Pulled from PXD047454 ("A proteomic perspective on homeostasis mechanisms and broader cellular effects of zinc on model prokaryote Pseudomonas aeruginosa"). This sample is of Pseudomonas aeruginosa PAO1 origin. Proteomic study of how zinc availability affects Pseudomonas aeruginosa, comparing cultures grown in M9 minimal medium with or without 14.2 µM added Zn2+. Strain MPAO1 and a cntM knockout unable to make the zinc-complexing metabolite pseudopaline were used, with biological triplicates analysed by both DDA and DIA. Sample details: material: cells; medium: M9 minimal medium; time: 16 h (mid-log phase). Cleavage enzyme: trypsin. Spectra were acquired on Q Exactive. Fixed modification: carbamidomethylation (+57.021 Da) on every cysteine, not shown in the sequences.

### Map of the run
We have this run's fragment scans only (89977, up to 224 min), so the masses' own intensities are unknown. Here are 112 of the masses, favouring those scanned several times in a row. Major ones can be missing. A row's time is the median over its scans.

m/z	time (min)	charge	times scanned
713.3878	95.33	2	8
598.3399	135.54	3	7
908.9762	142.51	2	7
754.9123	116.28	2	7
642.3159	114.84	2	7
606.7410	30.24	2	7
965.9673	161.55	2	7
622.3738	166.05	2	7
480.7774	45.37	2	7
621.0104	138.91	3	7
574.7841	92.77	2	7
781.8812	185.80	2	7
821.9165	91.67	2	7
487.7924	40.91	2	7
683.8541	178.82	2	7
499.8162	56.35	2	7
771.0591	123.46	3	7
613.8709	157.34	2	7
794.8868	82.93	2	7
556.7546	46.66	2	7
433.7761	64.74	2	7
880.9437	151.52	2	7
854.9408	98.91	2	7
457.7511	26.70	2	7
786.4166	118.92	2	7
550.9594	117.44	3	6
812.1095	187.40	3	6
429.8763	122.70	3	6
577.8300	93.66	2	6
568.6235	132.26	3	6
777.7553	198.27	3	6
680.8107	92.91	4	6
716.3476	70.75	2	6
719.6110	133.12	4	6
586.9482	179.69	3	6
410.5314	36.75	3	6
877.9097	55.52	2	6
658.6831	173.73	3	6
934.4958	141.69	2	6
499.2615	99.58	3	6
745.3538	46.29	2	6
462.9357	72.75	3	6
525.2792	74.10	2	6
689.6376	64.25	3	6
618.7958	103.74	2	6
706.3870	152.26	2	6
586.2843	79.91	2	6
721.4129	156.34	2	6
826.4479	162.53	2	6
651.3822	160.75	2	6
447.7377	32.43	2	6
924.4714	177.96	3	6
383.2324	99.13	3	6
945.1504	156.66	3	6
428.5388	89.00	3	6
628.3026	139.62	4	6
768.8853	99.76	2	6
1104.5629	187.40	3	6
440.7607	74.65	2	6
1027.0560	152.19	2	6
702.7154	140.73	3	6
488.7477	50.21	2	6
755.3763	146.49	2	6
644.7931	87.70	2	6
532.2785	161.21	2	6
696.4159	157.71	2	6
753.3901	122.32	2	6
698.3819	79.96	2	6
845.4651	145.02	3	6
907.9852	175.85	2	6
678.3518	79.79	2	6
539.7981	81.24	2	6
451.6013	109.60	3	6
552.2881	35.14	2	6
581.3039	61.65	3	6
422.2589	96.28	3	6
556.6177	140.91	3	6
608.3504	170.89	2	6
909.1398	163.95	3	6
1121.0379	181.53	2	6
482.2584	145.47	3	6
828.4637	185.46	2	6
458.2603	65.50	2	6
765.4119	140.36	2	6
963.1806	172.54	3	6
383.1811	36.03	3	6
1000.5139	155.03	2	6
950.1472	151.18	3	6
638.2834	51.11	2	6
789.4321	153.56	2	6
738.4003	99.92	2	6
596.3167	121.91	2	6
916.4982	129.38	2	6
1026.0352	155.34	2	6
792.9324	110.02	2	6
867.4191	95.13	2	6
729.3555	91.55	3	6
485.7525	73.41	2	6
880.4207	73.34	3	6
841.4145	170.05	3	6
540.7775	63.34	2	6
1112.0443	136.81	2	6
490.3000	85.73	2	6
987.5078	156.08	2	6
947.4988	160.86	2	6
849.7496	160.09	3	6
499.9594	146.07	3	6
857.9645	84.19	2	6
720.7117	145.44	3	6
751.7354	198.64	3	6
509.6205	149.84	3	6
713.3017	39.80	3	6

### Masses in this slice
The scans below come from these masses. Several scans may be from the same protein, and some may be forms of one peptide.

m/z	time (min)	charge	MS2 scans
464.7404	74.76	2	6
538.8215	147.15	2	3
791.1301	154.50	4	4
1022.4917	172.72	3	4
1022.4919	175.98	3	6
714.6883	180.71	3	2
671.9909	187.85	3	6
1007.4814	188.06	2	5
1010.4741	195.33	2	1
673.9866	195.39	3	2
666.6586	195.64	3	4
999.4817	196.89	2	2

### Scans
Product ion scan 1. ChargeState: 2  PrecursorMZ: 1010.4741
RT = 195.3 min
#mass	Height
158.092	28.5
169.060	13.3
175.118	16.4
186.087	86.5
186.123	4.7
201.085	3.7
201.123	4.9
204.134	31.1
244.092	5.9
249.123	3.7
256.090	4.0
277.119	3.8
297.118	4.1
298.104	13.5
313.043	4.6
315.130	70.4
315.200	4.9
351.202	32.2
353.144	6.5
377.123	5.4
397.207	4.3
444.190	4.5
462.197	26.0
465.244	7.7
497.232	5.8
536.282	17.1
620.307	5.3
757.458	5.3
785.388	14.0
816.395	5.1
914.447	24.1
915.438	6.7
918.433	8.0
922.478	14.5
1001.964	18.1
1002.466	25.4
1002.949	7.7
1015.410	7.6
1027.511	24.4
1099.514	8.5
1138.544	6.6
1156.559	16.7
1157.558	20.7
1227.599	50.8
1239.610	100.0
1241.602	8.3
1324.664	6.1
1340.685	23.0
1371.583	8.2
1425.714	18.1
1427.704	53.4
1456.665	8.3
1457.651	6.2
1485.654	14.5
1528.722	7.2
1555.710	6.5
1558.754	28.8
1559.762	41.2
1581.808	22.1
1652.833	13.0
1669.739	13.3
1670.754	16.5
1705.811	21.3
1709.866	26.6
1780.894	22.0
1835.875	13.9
Fragment annotation: 158.09 -> a2 | 169.06 -> b2-NH3 | 186.09 -> b2 | 186.12 -> y2-H2O | 201.09 -> int(AE) | 201.12 -> int(SL) | 204.13 -> y2 | 249.12 -> int(EF-CO) | 277.12 -> int(EF) | 297.12 -> b3-H2O | 298.10 -> b3-NH3 | 315.13 -> b3 | 351.20 -> y3 | 444.19 -> b4-H2O | 462.20 -> b4 | 465.24 -> y4 | 536.28 -> y5 | 914.45 -> y9 | 1001.96 -> p-NH3++ | 1002.47 -> p-NH3++ M+1 | 1027.51 -> y10 | 1138.54 -> y11-H2O | 1156.56 -> y11 | 1157.56 -> y11 M+1 | 1227.60 -> y12 | 1340.69 -> y13 | 1371.58 -> b13 | 1427.70 -> y14 | 1555.71 -> b15 | 1558.75 -> y15 | 1559.76 -> y15 M+1 | 1669.74 -> b16 | 1670.75 -> b16 M+1 | 1705.81 -> y16
Proposed peptide: NAEFMSLAEIEGGIANFGK + a sodium ion in place of a proton (+21.982 Da) (site open)
Probability correct: 90%

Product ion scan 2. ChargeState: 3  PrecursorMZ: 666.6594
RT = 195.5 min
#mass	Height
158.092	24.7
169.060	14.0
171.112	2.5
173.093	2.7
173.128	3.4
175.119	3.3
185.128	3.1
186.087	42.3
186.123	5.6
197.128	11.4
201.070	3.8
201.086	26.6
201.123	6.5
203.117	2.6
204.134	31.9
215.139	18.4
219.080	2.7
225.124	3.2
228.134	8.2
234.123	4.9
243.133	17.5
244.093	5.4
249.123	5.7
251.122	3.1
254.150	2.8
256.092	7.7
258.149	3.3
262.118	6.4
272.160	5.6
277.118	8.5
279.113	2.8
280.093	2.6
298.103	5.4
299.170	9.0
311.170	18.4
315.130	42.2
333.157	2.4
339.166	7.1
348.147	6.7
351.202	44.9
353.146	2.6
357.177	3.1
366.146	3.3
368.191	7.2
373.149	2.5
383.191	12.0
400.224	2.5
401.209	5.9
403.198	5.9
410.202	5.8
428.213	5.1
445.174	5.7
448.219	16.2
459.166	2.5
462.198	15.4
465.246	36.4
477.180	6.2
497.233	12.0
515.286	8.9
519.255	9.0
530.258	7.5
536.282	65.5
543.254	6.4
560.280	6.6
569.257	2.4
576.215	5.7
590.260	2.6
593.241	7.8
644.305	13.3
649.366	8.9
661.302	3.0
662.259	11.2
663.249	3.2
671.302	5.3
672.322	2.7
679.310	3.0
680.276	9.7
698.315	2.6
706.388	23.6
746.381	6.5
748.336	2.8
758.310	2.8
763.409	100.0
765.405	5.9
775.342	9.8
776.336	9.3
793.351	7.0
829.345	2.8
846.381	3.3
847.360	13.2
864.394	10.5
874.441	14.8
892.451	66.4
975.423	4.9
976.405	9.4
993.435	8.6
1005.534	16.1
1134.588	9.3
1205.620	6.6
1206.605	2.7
Relative to scan 1, this peptide measures about 21.98 Da lighter. Recurring here: scan 1's b2, b3, b4, y2, y3, y4 and y5. Shifted by that mass: scan 1's y9 to 892.45, y10 to 1005.53, y11 to 1134.59, y12 to 1205.62.
Fragment annotation: 158.09 -> a2 | 169.06 -> b2-NH3 | 171.11 -> int(GI) | 173.09 -> int(AE-CO) | 173.13 -> int(SL-CO) | 185.13 -> int(LA) | 186.09 -> b2 | 186.12 -> y2-H2O | 201.07 -> int(MS-H2O) | 201.09 -> int(AE) | 201.12 -> int(SL) | 204.13 -> y2 | 215.14 -> int(EI-CO) | 219.08 -> int(MS) | 225.12 -> int(EI-H2O) | 228.13 -> int(GGI) | 234.12 -> int(NF-CO) | 243.13 -> int(EI) | 244.09 -> int(EGG) | 249.12 -> int(EF-CO) | 254.15 -> int(SLA-H2O) | 262.12 -> int(NF) | 272.16 -> int(SLA) | 277.12 -> int(EF) | 298.10 -> b3-NH3 | 299.17 -> int(IAN) | 315.13 -> b3 | 333.16 -> int(ANF) | 351.20 -> y3 | 357.18 -> int(IEGG) | 366.15 -> int(FMS) | 403.20 -> int(MSLA) | 445.17 -> b4-NH3 | 448.22 -> y4-NH3 | 462.20 -> b4 | 465.25 -> y4 | 519.26 -> y5-NH3 | 536.28 -> y5 | 576.22 -> b5-NH3 | 593.24 -> b5 | 649.37 -> y6 | 662.26 -> b6-H2O | 663.25 -> b6-NH3 | 680.28 -> b6 | 706.39 -> y7 | 746.38 -> y8-NH3 | 763.41 -> y8 | 775.34 -> b7-H2O | 793.35 -> b7 | 846.38 -> b8-H2O | 847.36 -> b8-NH3 | 864.39 -> b8 | 874.44 -> y9-H2O | 892.45 -> y9 | 975.42 -> b9-H2O | 976.41 -> b9-NH3 | 993.44 -> b9 | 1005.53 -> y10 | 1134.59 -> y11 | 1205.62 -> y12
Proposed peptide: NAEFMSLAEIEGGIANFGK
Probability correct: 99%

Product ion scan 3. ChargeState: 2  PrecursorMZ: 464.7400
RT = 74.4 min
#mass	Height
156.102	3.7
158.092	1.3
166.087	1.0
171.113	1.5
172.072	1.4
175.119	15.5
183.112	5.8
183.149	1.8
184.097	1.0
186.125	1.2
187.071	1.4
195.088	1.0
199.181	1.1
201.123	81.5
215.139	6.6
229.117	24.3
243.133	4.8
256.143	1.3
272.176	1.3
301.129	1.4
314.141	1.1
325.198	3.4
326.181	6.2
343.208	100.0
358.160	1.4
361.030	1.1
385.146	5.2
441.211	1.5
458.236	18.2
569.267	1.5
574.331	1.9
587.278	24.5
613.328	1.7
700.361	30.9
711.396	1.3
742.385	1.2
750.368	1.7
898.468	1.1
Fragment annotation: 158.09 -> y1-NH3 | 175.12 -> y1 | 201.12 -> a2 | 215.14 -> int(LE-CO) | 229.12 -> b2 | 243.13 -> int(LE) | 325.20 -> y3-H2O | 326.18 -> y3-NH3 | 343.21 -> y3 | 358.16 -> int(LED) | 441.21 -> y4-NH3 | 458.24 -> y4 | 569.27 -> y5-H2O | 587.28 -> y5 | 700.36 -> y6
Proposed peptide: DLLEDPAR
Probability correct: 99%

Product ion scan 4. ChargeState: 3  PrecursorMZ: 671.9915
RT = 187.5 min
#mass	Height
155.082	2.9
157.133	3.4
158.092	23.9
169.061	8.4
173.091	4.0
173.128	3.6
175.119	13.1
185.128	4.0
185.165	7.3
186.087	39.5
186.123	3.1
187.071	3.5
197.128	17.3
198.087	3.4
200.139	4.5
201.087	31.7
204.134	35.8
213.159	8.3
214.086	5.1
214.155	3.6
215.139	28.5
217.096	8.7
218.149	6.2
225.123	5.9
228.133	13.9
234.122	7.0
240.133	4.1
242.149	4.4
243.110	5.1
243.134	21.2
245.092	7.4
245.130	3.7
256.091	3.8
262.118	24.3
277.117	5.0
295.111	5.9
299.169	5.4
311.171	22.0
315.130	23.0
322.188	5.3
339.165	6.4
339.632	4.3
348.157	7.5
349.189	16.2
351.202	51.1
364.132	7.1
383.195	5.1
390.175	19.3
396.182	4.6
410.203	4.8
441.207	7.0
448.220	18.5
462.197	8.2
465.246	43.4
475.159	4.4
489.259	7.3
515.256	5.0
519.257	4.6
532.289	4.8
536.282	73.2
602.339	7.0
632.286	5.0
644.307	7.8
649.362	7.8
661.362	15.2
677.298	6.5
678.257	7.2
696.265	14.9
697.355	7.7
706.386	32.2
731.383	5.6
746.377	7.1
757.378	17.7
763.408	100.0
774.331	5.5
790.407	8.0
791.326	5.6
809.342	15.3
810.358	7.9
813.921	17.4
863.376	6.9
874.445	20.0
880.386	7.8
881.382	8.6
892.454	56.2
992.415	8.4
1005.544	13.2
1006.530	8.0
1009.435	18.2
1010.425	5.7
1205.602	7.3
Compared with scan 2, this peptide measures about 16.00 Da heavier. The peaks in common include scan 2's y3, y4, y5, y6, y7, y8, y9 and y10. Shifted by that mass: that scan's b6 to 696.27, b7 to 809.34, b8 to 880.39, b9 to 1009.44.
Fragment annotation: 157.13 -> int(LA-CO) | 158.09 -> a2 | 169.06 -> b2-NH3 | 173.09 -> int(AE-CO) | 185.13 -> int(LA) | 186.09 -> b2 | 186.12 -> y2-H2O | 187.07 -> int(EG) | 201.09 -> int(AE) | 204.13 -> y2 | 215.14 -> int(EI-CO) | 225.12 -> int(EI-H2O) | 228.13 -> int(GGI) | 234.12 -> int(NF-CO) | 242.15 -> int(GIA) | 243.13 -> int(EI) | 262.12 -> int(NF) | 277.12 -> int(EF) | 295.11 -> int(FM[+15.9949]) | 299.17 -> int(IAN) | 315.13 -> b3 | 348.16 -> int(AEF) | 351.20 -> y3 | 390.18 -> int(ANFG) | 448.22 -> y4-NH3 | 462.20 -> b4 | 465.25 -> y4 | 519.26 -> y5-NH3 | 536.28 -> y5 | 649.36 -> y6 | 678.26 -> b6-H2O | 696.27 -> b6 | 706.39 -> y7 | 746.38 -> y8-NH3 | 763.41 -> y8 | 809.34 -> b7 | 874.45 -> y9-H2O | 880.39 -> b8 | 881.38 -> b8 M+1 | 892.45 -> y9 | 1005.54 -> y10 | 1009.44 -> b9
Proposed peptide: NAEFM[+15.9949]SLAEIEGGIANFGK
Probability correct: 99%

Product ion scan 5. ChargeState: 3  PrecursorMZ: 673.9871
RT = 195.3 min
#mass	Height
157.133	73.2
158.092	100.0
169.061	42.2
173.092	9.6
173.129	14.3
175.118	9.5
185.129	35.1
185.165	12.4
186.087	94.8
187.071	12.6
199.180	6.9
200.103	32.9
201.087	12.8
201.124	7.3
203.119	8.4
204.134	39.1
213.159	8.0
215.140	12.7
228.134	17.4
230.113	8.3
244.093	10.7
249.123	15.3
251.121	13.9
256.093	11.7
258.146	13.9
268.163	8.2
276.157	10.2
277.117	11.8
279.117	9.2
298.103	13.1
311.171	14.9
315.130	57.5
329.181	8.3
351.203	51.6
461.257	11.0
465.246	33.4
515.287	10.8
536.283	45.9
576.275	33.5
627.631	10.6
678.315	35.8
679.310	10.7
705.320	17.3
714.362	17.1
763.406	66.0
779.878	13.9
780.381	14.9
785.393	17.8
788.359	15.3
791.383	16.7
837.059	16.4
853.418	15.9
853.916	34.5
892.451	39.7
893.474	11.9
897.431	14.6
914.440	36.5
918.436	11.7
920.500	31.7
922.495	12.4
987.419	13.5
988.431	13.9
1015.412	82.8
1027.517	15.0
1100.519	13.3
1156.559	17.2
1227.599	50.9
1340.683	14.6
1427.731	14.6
Same neutral mass as scan 1, in a different charge state and at about the same time. Recurring here: scan 1's y3, y4, y5, y9, y10, y11, y12 and y13.
Fragment annotation: 157.13 -> int(LA-CO) | 158.09 -> a2 | 169.06 -> b2-NH3 | 173.09 -> int(AE-CO) | 173.13 -> int(SL-CO) | 185.13 -> int(LA) | 186.09 -> b2 | 201.09 -> int(AE) | 201.12 -> int(SL) | 204.13 -> y2 | 228.13 -> int(GGI) | 249.12 -> int(EF-CO) | 251.12 -> int(FM-CO) | 277.12 -> int(EF) | 279.12 -> int(FM) | 298.10 -> b3-NH3 | 315.13 -> b3 | 351.20 -> y3 | 465.25 -> y4 | 536.28 -> y5 | 714.36 -> y14++ | 763.41 -> y8 | 779.88 -> y15++ | 780.38 -> y15++ M+1 | 853.42 -> y16++ | 914.44 -> y9 | 1027.52 -> y10 | 1156.56 -> y11 | 1227.60 -> y12 | 1340.68 -> y13
Proposed peptide: NAEFMSLAEIEGGIANFGK with a sodium ion in place of a proton (+21.982 Da) (unlocalised)
Probability correct: 90%

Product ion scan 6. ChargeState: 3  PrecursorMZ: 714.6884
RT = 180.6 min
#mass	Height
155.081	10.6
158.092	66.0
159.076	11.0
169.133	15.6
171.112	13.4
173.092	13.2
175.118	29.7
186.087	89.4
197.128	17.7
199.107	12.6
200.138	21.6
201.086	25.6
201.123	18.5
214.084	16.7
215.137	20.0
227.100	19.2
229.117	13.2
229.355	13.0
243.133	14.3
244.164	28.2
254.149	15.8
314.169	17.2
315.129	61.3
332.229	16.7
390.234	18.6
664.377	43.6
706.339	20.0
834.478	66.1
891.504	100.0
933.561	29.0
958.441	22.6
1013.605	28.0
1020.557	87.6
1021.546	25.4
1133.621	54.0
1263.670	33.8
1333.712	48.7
Against scan 4, the neutral mass is about 128.09 Da heavier. The peaks in common include that scan's b2 and b3. Moved by the same mass: that scan's y2 to 332.23 (y3 here), y5 to 664.38 (y6 here), y7 to 834.48 (y8 here), y8 to 891.50 (y9 here), y9 to 1020.56 (y10 here).
Fragment annotation: 158.09 -> a2 | 171.11 -> int(GI) | 173.09 -> int(AE-CO) | 186.09 -> b2 | 201.09 -> int(AE) | 201.12 -> int(SL) | 215.14 -> int(EI-CO) | 243.13 -> int(EI) | 314.17 -> int(LAE) | 315.13 -> b3 | 332.23 -> y3 | 664.38 -> y6 | 834.48 -> y8 | 891.50 -> y9 | 1020.56 -> y10 | 1133.62 -> y11 | 1333.71 -> y13
Proposed peptide: NAEFM[+15.9949]SLAEIEGGIANFGKK
Probability correct: 90%

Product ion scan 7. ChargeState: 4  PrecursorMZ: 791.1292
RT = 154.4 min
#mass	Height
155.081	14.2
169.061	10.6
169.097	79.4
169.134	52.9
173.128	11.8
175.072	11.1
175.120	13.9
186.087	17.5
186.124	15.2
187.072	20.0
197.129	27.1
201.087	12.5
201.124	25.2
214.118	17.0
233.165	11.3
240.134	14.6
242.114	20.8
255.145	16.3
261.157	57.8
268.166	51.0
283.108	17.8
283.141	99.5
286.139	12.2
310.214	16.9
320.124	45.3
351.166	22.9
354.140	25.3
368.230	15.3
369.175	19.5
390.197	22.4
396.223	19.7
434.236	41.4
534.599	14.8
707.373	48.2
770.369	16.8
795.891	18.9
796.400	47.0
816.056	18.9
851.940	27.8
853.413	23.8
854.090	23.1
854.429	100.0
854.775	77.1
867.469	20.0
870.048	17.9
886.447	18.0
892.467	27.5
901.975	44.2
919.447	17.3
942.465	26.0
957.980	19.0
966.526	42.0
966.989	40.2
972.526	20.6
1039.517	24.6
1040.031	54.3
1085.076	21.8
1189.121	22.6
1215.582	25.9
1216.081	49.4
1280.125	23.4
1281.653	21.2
Fragment annotation: -
Proposed peptide: not identified

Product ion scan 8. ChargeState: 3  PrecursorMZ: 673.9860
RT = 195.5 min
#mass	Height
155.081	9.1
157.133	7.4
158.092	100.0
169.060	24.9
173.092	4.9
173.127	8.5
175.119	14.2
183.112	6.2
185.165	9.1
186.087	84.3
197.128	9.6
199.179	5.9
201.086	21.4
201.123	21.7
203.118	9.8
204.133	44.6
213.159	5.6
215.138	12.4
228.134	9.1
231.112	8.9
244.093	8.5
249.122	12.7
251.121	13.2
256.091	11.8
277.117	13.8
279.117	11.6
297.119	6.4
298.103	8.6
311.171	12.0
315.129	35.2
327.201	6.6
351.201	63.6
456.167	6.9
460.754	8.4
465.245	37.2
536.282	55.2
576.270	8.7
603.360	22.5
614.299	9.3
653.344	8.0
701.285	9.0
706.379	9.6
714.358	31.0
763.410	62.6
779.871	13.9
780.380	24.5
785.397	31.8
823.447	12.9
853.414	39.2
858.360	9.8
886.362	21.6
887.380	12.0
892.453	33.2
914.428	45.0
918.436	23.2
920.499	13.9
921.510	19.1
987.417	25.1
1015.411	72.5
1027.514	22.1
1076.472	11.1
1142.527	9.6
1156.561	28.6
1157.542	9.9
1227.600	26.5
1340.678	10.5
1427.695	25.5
The same neutral mass as scan 1, at another charge and at about the same time. The peaks in common include scan 1's y4, y5, y9, y10, y11, y12, y13 and y14.
Fragment annotation: 158.09 -> a2 | 169.06 -> b2-NH3 | 173.09 -> int(AE-CO) | 173.13 -> int(SL-CO) | 183.11 -> int(SL-H2O) | 186.09 -> b2 | 201.09 -> int(AE) | 201.12 -> int(SL) | 204.13 -> y2 | 228.13 -> int(GGI) | 249.12 -> int(EF-CO) | 251.12 -> int(FM-CO) | 277.12 -> int(EF) | 279.12 -> int(FM) | 297.12 -> b3-H2O | 298.10 -> b3-NH3 | 315.13 -> b3 | 351.20 -> y3 | 465.25 -> y4 | 536.28 -> y5 | 614.30 -> y12++ | 706.38 -> y7 | 714.36 -> y14++ | 763.41 -> y8 | 779.87 -> y15++ | 853.41 -> y16++ | 914.43 -> y9 | 1027.51 -> y10 | 1156.56 -> y11 | 1227.60 -> y12 | 1340.68 -> y13 | 1427.70 -> y14
Proposed peptide: NAEFMSLAEIEGGIANFGK + a sodium ion in place of a proton (+21.982 Da) (site open)
Probability correct: 90%

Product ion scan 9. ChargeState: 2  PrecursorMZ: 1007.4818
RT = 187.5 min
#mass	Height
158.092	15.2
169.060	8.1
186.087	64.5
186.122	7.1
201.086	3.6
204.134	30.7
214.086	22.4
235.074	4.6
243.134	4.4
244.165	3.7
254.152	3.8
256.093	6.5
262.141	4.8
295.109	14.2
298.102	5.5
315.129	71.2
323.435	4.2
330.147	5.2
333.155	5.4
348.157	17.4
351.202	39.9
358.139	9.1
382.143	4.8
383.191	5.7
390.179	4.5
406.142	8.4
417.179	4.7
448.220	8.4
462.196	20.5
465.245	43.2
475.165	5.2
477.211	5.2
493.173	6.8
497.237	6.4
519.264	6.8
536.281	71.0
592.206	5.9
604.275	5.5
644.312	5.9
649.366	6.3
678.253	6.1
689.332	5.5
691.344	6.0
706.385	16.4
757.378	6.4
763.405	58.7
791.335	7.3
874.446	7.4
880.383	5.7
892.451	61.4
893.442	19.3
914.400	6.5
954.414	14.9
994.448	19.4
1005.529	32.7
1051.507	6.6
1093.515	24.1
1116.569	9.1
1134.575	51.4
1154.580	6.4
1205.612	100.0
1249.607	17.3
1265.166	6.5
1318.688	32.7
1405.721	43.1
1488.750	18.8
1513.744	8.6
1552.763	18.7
Same neutral mass as scan 4, in a different charge state and at about the same time. The peaks in common include scan 4's y3, y4, y5, y6, y7, y8, y9 and y10.
Fragment annotation: 158.09 -> a2 | 169.06 -> b2-NH3 | 186.09 -> b2 | 186.12 -> y2-H2O | 201.09 -> int(AE) | 204.13 -> y2 | 235.07 -> int(M[+15.9949]S) | 243.13 -> int(EI) | 295.11 -> int(FM[+15.9949]) | 298.10 -> b3-NH3 | 315.13 -> b3 | 330.15 -> int(AEF-H2O) | 333.16 -> int(ANF) | 348.16 -> int(AEF) | 351.20 -> y3 | 382.14 -> int(FM[+15.9949]S) | 390.18 -> int(ANFG) | 448.22 -> y4-NH3 | 462.20 -> b4 | 465.25 -> y4 | 536.28 -> y5 | 592.21 -> b5-NH3 | 649.37 -> y6 | 678.25 -> b6-H2O | 706.39 -> y7 | 763.41 -> y8 | 791.34 -> b7-H2O | 874.45 -> y9-H2O | 880.38 -> b8 | 892.45 -> y9 | 1005.53 -> y10 | 1116.57 -> y11-H2O | 1134.58 -> y11 | 1205.61 -> y12 | 1318.69 -> y13 | 1405.72 -> y14 | 1552.76 -> y15
Proposed peptide: NAEFM[+15.9949]SLAEIEGGIANFGK
Probability correct: 99%

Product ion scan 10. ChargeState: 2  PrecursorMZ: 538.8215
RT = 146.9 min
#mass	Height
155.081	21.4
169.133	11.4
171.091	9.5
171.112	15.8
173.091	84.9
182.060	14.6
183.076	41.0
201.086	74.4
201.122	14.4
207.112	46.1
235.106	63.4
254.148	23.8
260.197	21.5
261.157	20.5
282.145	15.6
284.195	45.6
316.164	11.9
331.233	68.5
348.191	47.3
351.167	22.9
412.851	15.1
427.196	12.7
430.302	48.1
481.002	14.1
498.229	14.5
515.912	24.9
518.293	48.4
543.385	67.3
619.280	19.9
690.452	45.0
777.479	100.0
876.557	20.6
Fragment annotation: 171.11 -> int(AV) | 173.09 -> a2 | 183.08 -> b2-H2O | 201.09 -> b2 | 207.11 -> int(SF-CO) | 235.11 -> int(SF) | 260.20 -> y2 | 261.16 -> int(FL) | 282.15 -> b3-H2O | 284.20 -> int(LVA) | 331.23 -> y3 | 348.19 -> int(SFL) | 430.30 -> y4 | 543.39 -> y5 | 690.45 -> y6 | 777.48 -> y7 | 876.56 -> y8
Proposed peptide: EAVSFLVAIK
Probability correct: 99%

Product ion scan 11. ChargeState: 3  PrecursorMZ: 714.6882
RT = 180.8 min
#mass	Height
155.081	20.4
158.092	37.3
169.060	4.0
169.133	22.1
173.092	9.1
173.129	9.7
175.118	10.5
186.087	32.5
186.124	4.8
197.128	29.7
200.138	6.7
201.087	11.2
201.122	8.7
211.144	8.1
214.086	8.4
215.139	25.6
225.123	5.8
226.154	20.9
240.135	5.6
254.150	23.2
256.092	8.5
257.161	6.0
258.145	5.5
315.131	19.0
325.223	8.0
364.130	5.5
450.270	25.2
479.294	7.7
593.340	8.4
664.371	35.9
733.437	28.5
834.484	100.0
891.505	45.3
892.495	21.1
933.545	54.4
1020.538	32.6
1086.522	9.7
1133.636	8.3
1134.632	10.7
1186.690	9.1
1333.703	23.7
Same precursor as scan 6 and at about the same time. Recurring here: scan 6's b2, b3, y6, y8, y9, y10, y11 and y13.
Fragment annotation: 158.09 -> a2 | 169.06 -> b2-NH3 | 173.09 -> int(AE-CO) | 173.13 -> int(SL-CO) | 186.09 -> b2 | 186.12 -> int(GK) | 201.09 -> int(AE) | 201.12 -> int(SL) | 315.13 -> b3 | 479.29 -> y4 | 593.34 -> y5 | 664.37 -> y6 | 834.48 -> y8 | 891.51 -> y9 | 1020.54 -> y10 | 1133.64 -> y11 | 1134.63 -> y11 M+1 | 1333.70 -> y13
Proposed peptide: NAEFM[+15.9949]SLAEIEGGIANFGKK
Probability correct: 99%

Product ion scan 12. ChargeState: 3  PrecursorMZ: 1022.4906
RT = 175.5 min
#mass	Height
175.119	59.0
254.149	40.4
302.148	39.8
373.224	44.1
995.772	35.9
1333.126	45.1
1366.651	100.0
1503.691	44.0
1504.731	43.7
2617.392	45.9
Fragment annotation: 175.12 -> y1 | 254.15 -> int(PGV) | 302.15 -> b3 | 1333.13 -> y25++ | 1366.65 -> y13 | 1503.69 -> y14
Proposed peptide: FPGVNASIDGNDIVYHGYQDIGVAVSSDR
Probability correct: 60%

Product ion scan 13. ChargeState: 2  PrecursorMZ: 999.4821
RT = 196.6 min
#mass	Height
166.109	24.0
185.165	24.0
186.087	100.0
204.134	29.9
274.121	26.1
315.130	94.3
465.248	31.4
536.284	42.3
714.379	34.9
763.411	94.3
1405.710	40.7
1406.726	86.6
Same neutral mass as scan 2, in a different charge state. Shared peaks include scan 2's b2, b3, y2, y4, y5 and y8.
Fragment annotation: 186.09 -> b2 | 204.13 -> y2 | 315.13 -> b3 | 465.25 -> y4 | 536.28 -> y5 | 763.41 -> y8
Proposed peptide: NAEFMSLAEIEGGIANFGK
Probability correct: 90%

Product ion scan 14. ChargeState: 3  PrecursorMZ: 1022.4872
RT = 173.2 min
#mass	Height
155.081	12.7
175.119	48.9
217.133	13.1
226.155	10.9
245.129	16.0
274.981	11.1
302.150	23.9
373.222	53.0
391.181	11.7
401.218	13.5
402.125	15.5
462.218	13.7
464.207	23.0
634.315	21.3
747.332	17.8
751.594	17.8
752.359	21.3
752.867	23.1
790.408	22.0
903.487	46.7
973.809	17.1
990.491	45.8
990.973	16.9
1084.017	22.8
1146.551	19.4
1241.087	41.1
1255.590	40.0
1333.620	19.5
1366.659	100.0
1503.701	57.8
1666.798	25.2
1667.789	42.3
Fragment annotation: 155.08 -> int(PG) | 175.12 -> y1 | 217.13 -> a2 | 245.13 -> b2 | 302.15 -> b3 | 373.22 -> a4 | 401.22 -> b4 | 402.13 -> int(DGND) | 464.21 -> y4 | 634.32 -> y6 | 752.36 -> y14++ | 752.87 -> y14++ M+1 | 790.41 -> y8 | 903.49 -> y9 | 1366.66 -> y13 | 1503.70 -> y14 | 1666.80 -> y15 | 1667.79 -> y15 M+1
Proposed peptide: FPGVNASIDGNDIVYHGYQDIGVAVSSDR
Probability correct: 90%

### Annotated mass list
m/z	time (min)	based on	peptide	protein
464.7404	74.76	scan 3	DLLEDPAR	sucB
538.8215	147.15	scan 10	EAVSFLVAIK	sucB
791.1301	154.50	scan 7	unknown	-
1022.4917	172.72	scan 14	FPGVNASIDGNDIVYHGYQDIGVAVSSDR	sucB
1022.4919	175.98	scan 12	FPGVNASIDGNDIVYHGYQDIGVAVSSDR (uncertain)	sucB, if the peptide is right
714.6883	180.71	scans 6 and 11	NAEFM[+15.9949]SLAEIEGGIANFGKK	sucB
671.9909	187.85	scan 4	NAEFM[+15.9949]SLAEIEGGIANFGK	sucB
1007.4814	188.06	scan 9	NAEFM[+15.9949]SLAEIEGGIANFGK	sucB
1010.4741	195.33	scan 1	NAEFMSLAEIEGGIANFGK, carrying a sodium ion in place of a proton (+21.982 Da) at an undetermined site	sucB
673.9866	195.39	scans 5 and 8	NAEFMSLAEIEGGIANFGK with a sodium ion in place of a proton (+21.982 Da); the site is not settled	sucB
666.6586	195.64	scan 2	NAEFMSLAEIEGGIANFGK	sucB
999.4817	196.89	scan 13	NAEFMSLAEIEGGIANFGK	sucB

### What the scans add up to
- Scans 1, 2, 3, 4, 5, 6, 8, 9, 10, 11, 13 and 14: 5 peptides of Dihydrolipoyllysine-residue succinyltransferase component of 2-oxoglutarate dehydrogenase complex (sucB, Q9I3D2). These scans cover residues 253-281, 290-309 and 387-404 of its 409 residues. Scan 12 may belong here too.